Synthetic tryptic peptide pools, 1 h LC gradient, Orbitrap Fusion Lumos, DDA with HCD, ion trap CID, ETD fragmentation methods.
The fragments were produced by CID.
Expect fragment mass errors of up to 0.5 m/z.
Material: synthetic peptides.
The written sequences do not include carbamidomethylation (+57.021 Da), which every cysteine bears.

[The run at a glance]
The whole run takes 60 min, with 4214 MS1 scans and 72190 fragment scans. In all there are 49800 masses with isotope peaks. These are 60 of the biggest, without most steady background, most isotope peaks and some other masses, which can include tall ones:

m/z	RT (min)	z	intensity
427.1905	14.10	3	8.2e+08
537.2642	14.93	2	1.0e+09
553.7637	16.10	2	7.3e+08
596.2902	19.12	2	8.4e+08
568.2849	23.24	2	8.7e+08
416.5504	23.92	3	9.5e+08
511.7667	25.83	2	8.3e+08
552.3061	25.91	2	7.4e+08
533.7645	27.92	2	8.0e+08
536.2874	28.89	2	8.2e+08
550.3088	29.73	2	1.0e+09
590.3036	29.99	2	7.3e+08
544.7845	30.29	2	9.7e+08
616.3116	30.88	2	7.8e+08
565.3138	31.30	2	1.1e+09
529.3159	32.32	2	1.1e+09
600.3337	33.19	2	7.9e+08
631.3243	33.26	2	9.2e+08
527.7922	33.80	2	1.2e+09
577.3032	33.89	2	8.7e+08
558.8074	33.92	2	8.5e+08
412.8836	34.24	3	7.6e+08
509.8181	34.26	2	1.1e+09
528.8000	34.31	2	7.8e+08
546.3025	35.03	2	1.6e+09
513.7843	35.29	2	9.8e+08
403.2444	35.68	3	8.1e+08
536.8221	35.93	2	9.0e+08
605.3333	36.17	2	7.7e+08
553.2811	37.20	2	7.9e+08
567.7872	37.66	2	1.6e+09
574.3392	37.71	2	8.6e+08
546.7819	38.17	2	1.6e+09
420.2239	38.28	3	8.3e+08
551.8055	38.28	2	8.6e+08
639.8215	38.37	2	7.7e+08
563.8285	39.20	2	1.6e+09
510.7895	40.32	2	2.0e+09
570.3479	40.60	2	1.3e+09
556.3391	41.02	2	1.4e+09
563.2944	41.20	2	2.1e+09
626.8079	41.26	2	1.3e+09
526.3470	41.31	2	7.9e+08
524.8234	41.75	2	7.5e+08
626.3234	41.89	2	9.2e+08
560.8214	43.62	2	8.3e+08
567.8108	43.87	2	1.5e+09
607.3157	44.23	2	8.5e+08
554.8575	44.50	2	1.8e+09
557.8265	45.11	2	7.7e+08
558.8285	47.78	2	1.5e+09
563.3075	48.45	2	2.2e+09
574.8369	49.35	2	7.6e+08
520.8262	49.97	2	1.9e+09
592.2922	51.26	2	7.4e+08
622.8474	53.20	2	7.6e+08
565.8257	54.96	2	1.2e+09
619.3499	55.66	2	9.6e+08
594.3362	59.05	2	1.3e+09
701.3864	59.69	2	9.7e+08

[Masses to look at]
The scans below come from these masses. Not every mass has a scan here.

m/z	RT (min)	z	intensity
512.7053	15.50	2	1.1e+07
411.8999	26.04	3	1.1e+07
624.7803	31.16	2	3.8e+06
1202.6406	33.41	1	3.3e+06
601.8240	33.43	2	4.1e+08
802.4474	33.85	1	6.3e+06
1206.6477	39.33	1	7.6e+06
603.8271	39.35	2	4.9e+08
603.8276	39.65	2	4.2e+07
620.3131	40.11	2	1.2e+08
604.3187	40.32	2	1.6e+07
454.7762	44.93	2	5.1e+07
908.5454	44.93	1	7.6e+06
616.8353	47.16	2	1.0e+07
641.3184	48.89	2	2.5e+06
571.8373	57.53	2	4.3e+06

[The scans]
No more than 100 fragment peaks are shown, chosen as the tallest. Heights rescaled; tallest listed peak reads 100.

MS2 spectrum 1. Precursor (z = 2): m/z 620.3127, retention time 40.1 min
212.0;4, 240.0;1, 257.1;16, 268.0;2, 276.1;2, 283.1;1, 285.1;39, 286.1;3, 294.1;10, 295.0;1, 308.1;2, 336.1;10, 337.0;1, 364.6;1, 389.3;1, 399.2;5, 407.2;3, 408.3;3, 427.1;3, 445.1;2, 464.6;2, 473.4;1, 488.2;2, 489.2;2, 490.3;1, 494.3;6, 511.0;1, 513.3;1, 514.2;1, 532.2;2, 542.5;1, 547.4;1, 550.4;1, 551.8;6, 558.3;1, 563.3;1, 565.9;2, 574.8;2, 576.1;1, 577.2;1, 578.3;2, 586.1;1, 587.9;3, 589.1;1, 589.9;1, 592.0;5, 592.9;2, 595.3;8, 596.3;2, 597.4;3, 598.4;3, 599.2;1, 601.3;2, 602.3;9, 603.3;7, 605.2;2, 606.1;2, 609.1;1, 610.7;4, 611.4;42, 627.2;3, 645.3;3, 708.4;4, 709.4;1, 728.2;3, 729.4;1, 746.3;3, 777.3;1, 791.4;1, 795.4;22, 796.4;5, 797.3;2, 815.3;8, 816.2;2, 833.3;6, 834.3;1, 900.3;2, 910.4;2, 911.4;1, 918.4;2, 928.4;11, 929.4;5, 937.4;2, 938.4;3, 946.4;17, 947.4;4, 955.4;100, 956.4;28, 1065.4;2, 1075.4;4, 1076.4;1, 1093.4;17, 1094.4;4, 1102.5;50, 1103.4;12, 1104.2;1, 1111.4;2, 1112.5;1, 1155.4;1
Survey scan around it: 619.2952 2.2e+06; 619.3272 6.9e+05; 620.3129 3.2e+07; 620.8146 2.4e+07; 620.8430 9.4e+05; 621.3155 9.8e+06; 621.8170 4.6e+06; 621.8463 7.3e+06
Peptide call: HFCSITSLFK
Confidence in the match: 99%
Fragment matches: 294.1 y2 +FK, 407.2 y3 +L, 494.3 y4 +S, 595.3 y5 +T, 708.4 y6 +I, 795.4 y7 +S, 955.4 y8 +C, 1102.5 y9 +F, 551.8 y9^2, 285.1 b2 +HF, 445.1 b3 +C, 532.2 b4 +S, 645.3 b5 +I, 746.3 b6 +T, 833.3 b7 +S, 946.4 b8 +L, 1093.4 b9 +F, 276.1 y2-H2O, 937.4 y8-H2O, 938.4 y8-NH3, 427.1 b3-H2O, 627.2 b5-H2O, 728.2 b6-H2O, 815.3 b7-H2O, 928.4 b8-H2O, 1075.4 b9-H2O, 257.1 a2, 918.4 a8, 611.4 precursor-H2O^2, 596.3 y5 iso1, 709.4 y6 iso1, 729.4 b6-H2O iso1, 796.4 y7 iso1, 816.2 b7-H2O iso1, 834.3 b7 iso1, 929.4 b8-H2O iso1, 947.4 b8 iso1, 956.4 y8 iso1, 1076.4 b9-H2O iso1, 1094.4 b9 iso1, 1103.4 y9 iso1

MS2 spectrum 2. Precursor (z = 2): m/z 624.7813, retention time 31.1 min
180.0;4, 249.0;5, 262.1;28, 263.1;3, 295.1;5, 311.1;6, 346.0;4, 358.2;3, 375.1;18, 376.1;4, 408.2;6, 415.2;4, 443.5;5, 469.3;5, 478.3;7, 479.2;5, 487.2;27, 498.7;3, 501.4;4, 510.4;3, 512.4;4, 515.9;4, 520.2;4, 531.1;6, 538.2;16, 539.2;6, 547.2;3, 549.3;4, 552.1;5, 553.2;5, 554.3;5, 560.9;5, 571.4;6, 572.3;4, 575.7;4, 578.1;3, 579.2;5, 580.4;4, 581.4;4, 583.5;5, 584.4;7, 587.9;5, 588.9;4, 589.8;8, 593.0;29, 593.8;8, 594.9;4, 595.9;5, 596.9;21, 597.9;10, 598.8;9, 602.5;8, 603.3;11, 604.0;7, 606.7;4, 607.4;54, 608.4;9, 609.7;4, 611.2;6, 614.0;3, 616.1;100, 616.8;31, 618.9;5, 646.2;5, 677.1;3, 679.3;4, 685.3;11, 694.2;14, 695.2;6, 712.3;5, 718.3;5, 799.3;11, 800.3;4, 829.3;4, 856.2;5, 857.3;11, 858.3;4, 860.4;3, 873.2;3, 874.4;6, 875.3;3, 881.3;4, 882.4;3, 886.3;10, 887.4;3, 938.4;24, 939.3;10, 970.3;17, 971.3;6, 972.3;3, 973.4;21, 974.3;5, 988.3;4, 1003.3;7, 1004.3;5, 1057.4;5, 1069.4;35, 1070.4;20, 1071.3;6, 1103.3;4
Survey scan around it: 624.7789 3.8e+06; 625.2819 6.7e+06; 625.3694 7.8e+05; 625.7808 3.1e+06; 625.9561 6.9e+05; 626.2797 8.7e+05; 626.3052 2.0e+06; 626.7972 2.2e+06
Peptide call: (+42.01)-HMGYDIDEVK
Confidence in the match: 85%
Fragment matches: 375.1 y3 +EVK, 603.3 y5 +ID, 718.3 y6 +D, 881.3 y7 +Y, 938.4 y8 +G, 1069.4 y9 +M, 180.0 b1 +(+42.01)-H, 311.1 b2 +M, 531.1 b4 +GY, 646.2 b5 +D, 874.4 b7 +ID, 1003.3 b8 +E, 358.2 y3-NH3, 856.2 b7-H2O, 616.1 precursor-H2O^2, 376.1 y3 iso1, 875.3 b7 iso1, 939.3 y8 iso1, 1004.3 b8 iso1, 1070.4 y9 iso1

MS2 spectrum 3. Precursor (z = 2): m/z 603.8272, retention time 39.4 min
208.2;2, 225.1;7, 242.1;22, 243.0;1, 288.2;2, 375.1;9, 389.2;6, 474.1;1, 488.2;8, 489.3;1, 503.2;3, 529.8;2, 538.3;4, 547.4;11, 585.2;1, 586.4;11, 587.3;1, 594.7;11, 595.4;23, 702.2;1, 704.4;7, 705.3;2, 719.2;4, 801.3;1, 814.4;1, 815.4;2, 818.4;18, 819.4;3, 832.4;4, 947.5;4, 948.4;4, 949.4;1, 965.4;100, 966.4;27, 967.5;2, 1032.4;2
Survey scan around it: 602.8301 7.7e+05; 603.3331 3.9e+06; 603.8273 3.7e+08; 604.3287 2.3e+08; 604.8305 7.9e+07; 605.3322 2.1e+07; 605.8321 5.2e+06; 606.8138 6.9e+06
Peptide call: IQFNTDLSLR
Confidence in the match: 99%
Fragment matches: 288.2 y2 +LR, 375.1 y3 +S, 488.2 y4 +L, 704.4 y6 +TD, 818.4 y7 +N, 965.4 y8 +F, 547.4 y9^2 +Q, 242.1 b2 +IQ, 389.2 b3 +F, 503.2 b4 +N, 719.2 b6 +TD, 832.4 b7 +L, 1032.4 b9 +SL, 947.5 y8-H2O, 948.4 y8-NH3, 538.3 y9-H2O^2, 225.1 b2-NH3, 702.2 b6-NH3, 814.4 b7-H2O, 815.4 b7-NH3, 586.4 y5-NH3 or b5-H2O, 594.7 precursor-H2O^2, 489.3 y4 iso1, 705.3 y6 iso1, 819.4 y7 iso1, 949.4 y8-NH3 iso1, 966.4 y8 iso1

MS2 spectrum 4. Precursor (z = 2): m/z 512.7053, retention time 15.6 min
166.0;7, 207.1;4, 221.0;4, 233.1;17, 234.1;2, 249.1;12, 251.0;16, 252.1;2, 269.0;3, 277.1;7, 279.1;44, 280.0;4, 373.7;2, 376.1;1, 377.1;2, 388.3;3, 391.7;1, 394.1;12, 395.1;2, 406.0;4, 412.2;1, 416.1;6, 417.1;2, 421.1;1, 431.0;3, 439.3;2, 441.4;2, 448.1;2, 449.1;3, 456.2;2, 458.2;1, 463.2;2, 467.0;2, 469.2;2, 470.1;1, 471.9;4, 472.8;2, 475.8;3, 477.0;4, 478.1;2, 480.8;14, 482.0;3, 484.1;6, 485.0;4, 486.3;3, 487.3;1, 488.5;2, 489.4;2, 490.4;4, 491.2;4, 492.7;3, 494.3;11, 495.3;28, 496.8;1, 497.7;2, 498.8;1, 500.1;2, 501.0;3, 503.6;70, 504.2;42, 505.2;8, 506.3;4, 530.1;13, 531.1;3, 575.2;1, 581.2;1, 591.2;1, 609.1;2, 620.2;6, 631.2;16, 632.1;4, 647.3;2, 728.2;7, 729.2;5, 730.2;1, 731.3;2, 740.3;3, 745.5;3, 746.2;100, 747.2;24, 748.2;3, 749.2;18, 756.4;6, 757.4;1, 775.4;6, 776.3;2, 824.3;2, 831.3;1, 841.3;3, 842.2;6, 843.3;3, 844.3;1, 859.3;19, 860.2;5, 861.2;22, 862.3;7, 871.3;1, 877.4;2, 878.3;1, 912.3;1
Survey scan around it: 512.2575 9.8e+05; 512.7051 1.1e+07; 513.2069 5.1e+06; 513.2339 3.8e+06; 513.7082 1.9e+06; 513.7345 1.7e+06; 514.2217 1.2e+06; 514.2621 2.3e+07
Peptide call: YDDTNHIM(+15.99)
Confidence in the match: 99%
Fragment matches: 166.0 y1 +M(+15.99), 416.1 y3 +HI, 530.1 y4 +N, 631.2 y5 +T, 746.2 y6 +D, 861.2 y7 +D, 394.1 b3 +YDD, 495.3 b4 +T, 859.3 b7 +NHI, 841.3 b7-H2O, 842.2 b7-NH3, 251.0 a2, 279.1 y2 or b2, 503.6 precursor-H2O^2, 395.1 b3 iso1, 417.1 y3 iso1, 531.1 y4 iso1, 632.1 y5 iso1, 747.2 y6 iso1, 860.2 b7 iso1, 862.3 y7 iso1

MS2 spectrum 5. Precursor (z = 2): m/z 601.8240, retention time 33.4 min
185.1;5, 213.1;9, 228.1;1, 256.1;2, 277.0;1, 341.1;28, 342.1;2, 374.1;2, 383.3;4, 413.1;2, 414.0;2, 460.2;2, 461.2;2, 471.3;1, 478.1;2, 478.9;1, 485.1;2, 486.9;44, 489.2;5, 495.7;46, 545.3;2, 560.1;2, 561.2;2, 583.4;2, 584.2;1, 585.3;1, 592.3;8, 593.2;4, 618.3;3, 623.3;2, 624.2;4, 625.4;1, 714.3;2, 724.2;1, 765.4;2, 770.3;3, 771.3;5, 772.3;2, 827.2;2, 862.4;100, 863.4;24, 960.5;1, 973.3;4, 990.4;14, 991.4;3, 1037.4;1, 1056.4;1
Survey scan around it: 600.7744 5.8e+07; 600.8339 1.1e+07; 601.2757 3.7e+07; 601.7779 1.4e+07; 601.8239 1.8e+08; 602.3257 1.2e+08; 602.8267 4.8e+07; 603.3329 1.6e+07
Peptide call: LVQPFEDNIK
Confidence in the match: 99%
Fragment matches: 374.1 y3 +NIK, 489.2 y4 +D, 618.3 y5 +E, 765.4 y6 +F, 383.3 y6^2, 862.4 y7 +P, 990.4 y8 +Q, 495.7 y8^2, 545.3 y9^2 +V, 213.1 b2 +LV, 341.1 b3 +Q, 714.3 b6 +PFE, 973.3 y8-NH3, 486.9 y8-H2O^2, 185.1 a2, 863.4 y7 iso1, 991.4 y8 iso1

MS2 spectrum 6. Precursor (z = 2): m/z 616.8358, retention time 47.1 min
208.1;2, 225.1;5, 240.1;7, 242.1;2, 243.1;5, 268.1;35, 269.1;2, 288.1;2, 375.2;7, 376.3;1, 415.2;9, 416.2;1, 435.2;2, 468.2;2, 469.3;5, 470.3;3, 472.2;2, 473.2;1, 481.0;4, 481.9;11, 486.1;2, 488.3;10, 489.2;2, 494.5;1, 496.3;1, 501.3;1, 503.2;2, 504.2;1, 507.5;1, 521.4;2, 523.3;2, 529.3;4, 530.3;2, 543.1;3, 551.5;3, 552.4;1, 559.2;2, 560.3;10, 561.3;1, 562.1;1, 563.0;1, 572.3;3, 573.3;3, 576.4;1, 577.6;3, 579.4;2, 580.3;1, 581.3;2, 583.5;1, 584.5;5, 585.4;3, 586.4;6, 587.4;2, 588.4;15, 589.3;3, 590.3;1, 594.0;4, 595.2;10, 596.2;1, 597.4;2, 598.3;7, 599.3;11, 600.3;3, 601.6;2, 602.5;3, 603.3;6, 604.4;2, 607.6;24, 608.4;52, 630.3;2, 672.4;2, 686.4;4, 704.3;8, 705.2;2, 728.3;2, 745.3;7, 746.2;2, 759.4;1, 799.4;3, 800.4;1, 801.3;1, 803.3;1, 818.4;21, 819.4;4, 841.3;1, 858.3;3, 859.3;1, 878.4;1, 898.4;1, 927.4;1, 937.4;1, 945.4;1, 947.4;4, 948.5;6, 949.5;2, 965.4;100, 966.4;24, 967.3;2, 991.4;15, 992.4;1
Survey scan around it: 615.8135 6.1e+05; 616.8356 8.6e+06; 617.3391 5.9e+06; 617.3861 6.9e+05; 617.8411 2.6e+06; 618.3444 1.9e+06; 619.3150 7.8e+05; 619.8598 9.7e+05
Peptide call: unknown

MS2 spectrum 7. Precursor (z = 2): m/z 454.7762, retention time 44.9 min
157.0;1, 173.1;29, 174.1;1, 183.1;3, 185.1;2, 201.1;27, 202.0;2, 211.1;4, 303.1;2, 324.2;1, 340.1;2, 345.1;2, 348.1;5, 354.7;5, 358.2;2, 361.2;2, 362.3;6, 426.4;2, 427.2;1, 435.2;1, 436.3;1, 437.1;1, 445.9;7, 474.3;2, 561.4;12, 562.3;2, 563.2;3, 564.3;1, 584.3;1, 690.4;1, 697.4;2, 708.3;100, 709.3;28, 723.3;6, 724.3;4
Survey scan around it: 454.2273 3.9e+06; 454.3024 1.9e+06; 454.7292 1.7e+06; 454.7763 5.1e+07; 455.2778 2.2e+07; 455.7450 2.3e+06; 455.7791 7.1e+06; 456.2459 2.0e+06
Peptide call: SIFSILTK
Confidence in the match: 98%
Fragment matches: 561.4 y5, 708.3 y6 +F, 354.7 y6^2, 201.1 b2 +SI, 348.1 b3 +F, 435.2 b4 +S, 183.1 b2-H2O, 173.1 a2, 445.9 precursor-H2O^2, 562.3 y5 iso1, 709.3 y6 iso1

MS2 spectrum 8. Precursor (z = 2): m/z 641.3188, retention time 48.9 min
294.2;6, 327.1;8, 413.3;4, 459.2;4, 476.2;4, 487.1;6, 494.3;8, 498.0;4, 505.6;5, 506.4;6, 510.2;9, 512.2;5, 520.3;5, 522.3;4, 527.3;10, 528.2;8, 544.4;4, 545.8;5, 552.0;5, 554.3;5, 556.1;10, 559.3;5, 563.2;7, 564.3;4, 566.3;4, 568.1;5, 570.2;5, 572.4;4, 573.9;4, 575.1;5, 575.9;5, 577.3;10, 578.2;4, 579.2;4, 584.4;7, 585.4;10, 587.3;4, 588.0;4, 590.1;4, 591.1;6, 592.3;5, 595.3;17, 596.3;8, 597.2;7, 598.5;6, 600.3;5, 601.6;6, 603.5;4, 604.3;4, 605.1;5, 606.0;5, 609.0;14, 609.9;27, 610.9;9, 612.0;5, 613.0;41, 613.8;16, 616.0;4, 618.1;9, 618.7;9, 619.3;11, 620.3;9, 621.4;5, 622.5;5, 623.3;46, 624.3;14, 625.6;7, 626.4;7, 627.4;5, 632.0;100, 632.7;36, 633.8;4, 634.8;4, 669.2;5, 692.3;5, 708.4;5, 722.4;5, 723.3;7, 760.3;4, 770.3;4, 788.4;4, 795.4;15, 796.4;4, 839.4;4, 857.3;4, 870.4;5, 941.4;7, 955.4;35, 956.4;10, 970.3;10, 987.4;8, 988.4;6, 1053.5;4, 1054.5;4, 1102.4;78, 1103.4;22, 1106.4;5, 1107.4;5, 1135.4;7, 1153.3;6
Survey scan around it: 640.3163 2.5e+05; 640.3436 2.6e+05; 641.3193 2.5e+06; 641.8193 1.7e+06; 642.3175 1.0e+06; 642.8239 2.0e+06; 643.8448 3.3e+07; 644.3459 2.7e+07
Relative to scan 1, the neutral mass is about 42.01 Da heavier. The peaks in common include scan 1's y2, y4, y5, y6, y7, y8 and y9. Moved by the same mass: that scan's b2 to 327.1, b3 to 487.1, b9 to 1135.4.
Peptide call: (+42.01)-HFCSITSLFK
Confidence in the match: 80%
Fragment matches: 294.2 y2 +FK, 494.3 y4 +SL, 595.3 y5 +T, 708.4 y6 +I, 795.4 y7 +S, 955.4 y8 +C, 1102.4 y9 +F, 327.1 b2 +(+42.01)-HF, 487.1 b3 +C, 1135.4 b9, 476.2 y4-H2O, 577.3 y5-H2O, 556.1 b4-H2O, 669.2 b5-H2O, 770.3 b6-H2O, 857.3 b7-H2O, 970.3 b8-H2O, 459.2 a3, 632.0 precursor-H2O^2, 596.3 y5 iso1, 796.4 y7 iso1, 956.4 y8 iso1, 1103.4 y9 iso1

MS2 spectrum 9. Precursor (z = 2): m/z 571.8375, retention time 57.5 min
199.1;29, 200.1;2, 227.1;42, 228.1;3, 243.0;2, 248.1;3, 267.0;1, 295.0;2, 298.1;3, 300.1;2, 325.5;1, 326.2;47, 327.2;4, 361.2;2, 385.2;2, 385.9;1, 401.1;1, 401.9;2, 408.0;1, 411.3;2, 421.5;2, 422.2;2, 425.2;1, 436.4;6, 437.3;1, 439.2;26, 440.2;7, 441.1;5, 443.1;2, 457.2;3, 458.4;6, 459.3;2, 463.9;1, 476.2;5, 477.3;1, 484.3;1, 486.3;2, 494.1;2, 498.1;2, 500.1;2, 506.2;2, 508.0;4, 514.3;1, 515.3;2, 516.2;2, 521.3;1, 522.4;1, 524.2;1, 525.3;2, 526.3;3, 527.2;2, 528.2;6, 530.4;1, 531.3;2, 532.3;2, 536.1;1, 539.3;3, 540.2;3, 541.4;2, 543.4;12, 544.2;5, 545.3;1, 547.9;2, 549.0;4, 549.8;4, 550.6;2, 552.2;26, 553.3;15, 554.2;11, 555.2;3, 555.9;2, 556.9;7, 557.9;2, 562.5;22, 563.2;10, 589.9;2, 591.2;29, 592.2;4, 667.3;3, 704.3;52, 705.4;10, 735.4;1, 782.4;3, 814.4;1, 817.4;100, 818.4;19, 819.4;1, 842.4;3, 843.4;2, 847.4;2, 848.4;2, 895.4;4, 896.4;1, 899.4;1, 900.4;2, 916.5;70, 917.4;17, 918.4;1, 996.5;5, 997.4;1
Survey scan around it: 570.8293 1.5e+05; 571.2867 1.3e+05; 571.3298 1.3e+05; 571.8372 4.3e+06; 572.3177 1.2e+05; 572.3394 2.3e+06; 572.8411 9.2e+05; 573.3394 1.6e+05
Peptide call: (+26.02)-SLVLLDDLTK
Confidence in the match: 80%
Fragment matches: 248.1 y2 +TK, 476.2 y4 +DL, 591.2 y5 +D, 704.3 y6 +L, 817.4 y7 +L, 916.5 y8 +V, 515.3 y9^2 +L, 227.1 b2 +(+26.02)-SL, 326.2 b3 +V, 439.2 b4 +L, 552.2 b5 +L, 667.3 b6 +D, 782.4 b7 +D, 895.4 b8 +L, 996.5 b9 +T, 199.1 a2, 298.1 a3, 411.3 a4, 440.2 b4 iso1, 477.3 y4 iso1, 592.2 y5 iso1, 705.4 y6 iso1, 818.4 y7 iso1, 896.4 b8 iso1, 917.4 y8 iso1, 997.4 b9 iso1

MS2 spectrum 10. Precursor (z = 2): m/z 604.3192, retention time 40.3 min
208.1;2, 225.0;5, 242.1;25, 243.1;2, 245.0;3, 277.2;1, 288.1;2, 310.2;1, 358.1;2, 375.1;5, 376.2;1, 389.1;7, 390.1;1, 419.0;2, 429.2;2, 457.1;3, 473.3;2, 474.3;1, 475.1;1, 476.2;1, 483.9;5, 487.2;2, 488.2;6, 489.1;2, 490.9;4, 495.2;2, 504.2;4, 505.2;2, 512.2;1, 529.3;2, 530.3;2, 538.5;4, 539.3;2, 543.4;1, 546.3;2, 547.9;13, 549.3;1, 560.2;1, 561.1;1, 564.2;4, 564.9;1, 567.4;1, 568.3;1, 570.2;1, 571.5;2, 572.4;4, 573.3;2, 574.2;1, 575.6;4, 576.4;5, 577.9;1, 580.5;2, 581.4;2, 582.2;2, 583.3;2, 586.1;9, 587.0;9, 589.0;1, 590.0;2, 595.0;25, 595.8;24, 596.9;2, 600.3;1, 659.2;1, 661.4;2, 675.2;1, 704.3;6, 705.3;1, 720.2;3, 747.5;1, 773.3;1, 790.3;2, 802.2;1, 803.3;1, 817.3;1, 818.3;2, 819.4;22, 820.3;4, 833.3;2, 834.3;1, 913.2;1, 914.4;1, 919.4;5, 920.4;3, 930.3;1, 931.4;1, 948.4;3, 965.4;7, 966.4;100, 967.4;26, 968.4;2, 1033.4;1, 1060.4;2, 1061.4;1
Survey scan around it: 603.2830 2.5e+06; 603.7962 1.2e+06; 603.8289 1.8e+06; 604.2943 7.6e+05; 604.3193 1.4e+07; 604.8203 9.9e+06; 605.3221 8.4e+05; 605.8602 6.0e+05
Compared with scan 3, the neutral mass is about 0.98 Da heavier. Recurring here: scan 3's b2, b3, y3, y4 and y6.
Peptide call: IQFN(+0.98)TDLSLR
Confidence in the match: 99%
Fragment matches: 375.1 y3 +SLR, 488.2 y4 +L, 704.3 y6 +TD, 819.4 y7 +N(+0.98), 966.4 y8 +F, 483.9 y8^2, 547.9 y9^2 +Q, 242.1 b2 +IQ, 389.1 b3 +F, 504.2 b4 +N(+0.98), 720.2 b6 +TD, 833.3 b7 +L, 920.4 b8 +S, 948.4 y8-H2O, 225.0 b2-NH3, 595.0 precursor-H2O^2, 376.2 y3 iso1, 390.1 b3 iso1, 489.1 y4 iso1, 705.3 y6 iso1, 820.3 y7 iso1, 834.3 b7 iso1, 967.4 y8 iso1

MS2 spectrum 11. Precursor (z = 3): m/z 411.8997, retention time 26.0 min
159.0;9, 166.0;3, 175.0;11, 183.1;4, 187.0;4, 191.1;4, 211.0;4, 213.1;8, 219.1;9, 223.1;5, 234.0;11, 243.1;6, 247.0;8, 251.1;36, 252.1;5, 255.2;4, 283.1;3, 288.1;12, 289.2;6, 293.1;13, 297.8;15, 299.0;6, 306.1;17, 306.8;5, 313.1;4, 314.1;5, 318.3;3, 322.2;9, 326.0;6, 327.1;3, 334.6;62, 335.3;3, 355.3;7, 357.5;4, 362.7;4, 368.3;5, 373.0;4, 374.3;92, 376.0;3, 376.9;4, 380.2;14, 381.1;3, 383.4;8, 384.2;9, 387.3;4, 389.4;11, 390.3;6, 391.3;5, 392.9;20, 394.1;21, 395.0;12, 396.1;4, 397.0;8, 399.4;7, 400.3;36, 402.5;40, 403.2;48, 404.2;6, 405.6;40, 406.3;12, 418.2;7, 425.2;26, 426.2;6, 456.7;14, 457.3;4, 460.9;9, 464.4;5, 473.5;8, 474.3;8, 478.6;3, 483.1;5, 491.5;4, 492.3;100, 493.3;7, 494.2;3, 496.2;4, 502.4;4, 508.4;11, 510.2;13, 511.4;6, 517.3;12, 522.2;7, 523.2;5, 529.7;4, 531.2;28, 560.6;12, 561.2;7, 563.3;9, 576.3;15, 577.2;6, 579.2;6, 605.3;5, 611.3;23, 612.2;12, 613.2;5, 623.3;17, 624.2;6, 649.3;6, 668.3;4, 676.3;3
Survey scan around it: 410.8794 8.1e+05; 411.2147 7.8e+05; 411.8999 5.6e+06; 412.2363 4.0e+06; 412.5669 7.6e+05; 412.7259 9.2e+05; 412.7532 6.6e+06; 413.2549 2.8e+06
Peptide call: LHASTIWHLR
Confidence in the match: 99%
Fragment matches: 175.0 y1 +R, 288.1 y2 +L, 425.2 y3 +H, 213.1 y3^2, 611.3 y4 +W, 306.1 y4^2, 456.7 y7^2 +STI, 492.3 y8^2 +A, 374.3 y9^3 +H, 251.1 b2 +LH, 322.2 b3 +A, 510.2 b5 +ST, 623.3 b6 +I, 405.6 b7^2 +W, 223.1 a2, 159.0 immonium W, 426.2 y3 iso1, 612.2 y4 iso1, 624.2 b6 iso1

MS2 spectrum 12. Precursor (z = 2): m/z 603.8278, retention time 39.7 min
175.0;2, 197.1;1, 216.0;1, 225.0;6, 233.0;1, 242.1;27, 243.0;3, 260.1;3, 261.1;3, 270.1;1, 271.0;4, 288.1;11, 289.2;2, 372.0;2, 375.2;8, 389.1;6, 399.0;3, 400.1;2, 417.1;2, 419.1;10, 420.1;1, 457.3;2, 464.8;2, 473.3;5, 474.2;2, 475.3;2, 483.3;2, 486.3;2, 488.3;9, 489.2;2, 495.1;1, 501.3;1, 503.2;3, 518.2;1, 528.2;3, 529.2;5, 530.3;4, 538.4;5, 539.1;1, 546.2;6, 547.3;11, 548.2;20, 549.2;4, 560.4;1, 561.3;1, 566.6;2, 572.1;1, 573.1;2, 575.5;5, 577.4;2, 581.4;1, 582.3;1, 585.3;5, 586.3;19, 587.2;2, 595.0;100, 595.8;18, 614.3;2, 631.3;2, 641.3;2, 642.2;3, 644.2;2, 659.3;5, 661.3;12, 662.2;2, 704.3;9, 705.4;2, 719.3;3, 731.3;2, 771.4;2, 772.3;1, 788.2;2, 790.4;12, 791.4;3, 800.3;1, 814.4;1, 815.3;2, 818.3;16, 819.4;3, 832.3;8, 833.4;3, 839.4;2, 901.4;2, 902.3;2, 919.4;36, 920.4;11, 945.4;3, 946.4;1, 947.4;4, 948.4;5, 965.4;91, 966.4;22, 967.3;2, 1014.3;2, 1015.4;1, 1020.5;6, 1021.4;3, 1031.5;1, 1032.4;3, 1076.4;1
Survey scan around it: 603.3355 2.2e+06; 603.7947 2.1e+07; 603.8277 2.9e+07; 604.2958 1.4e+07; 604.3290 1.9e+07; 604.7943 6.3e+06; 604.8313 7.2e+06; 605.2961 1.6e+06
The same precursor as scan 3 and at about the same time. Shared peaks include scan 3's b9, y2, y3, y4, y6, y7, y8 and y9^2.
Peptide call: IQFNTDLSLR
Confidence in the match: 99%
Fragment matches: 175.0 y1 +R, 288.1 y2 +L, 375.2 y3 +S, 488.3 y4 +L, 704.3 y6 +TD, 818.3 y7 +N, 965.4 y8 +F, 547.3 y9^2 +Q, 242.1 b2 +IQ, 389.1 b3 +F, 503.2 b4 +N, 719.3 b6 +TD, 832.3 b7 +L, 919.4 b8 +S, 1032.4 b9 +L, 271.0 y2-NH3, 585.3 y5-H2O, 947.4 y8-H2O, 948.4 y8-NH3, 225.0 b2-NH3, 815.3 b7-NH3, 901.4 b8-H2O, 586.3 y5-NH3 or b5-H2O, 595.0 precursor-H2O^2, 489.2 y4 iso1, 705.4 y6 iso1, 819.4 y7 iso1, 833.4 b7 iso1, 920.4 b8 iso1, 966.4 y8 iso1

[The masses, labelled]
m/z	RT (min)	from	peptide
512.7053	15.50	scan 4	YDDTNHIM(+15.99)
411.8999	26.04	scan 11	LHASTIWHLR
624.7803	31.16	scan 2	(+42.01)-HMGYDIDEVK
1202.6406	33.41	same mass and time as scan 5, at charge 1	LVQPFEDNIK
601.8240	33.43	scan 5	LVQPFEDNIK
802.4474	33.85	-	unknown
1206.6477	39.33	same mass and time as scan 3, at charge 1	IQFNTDLSLR
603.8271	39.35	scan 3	IQFNTDLSLR
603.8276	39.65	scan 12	IQFNTDLSLR
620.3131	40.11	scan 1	HFCSITSLFK
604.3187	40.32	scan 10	IQFN(+0.98)TDLSLR
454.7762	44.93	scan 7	SIFSILTK
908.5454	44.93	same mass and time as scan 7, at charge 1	SIFSILTK
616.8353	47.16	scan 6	unknown
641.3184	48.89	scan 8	(+42.01)-HFCSITSLFK (uncertain)
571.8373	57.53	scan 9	(+26.02)-SLVLLDDLTK (uncertain)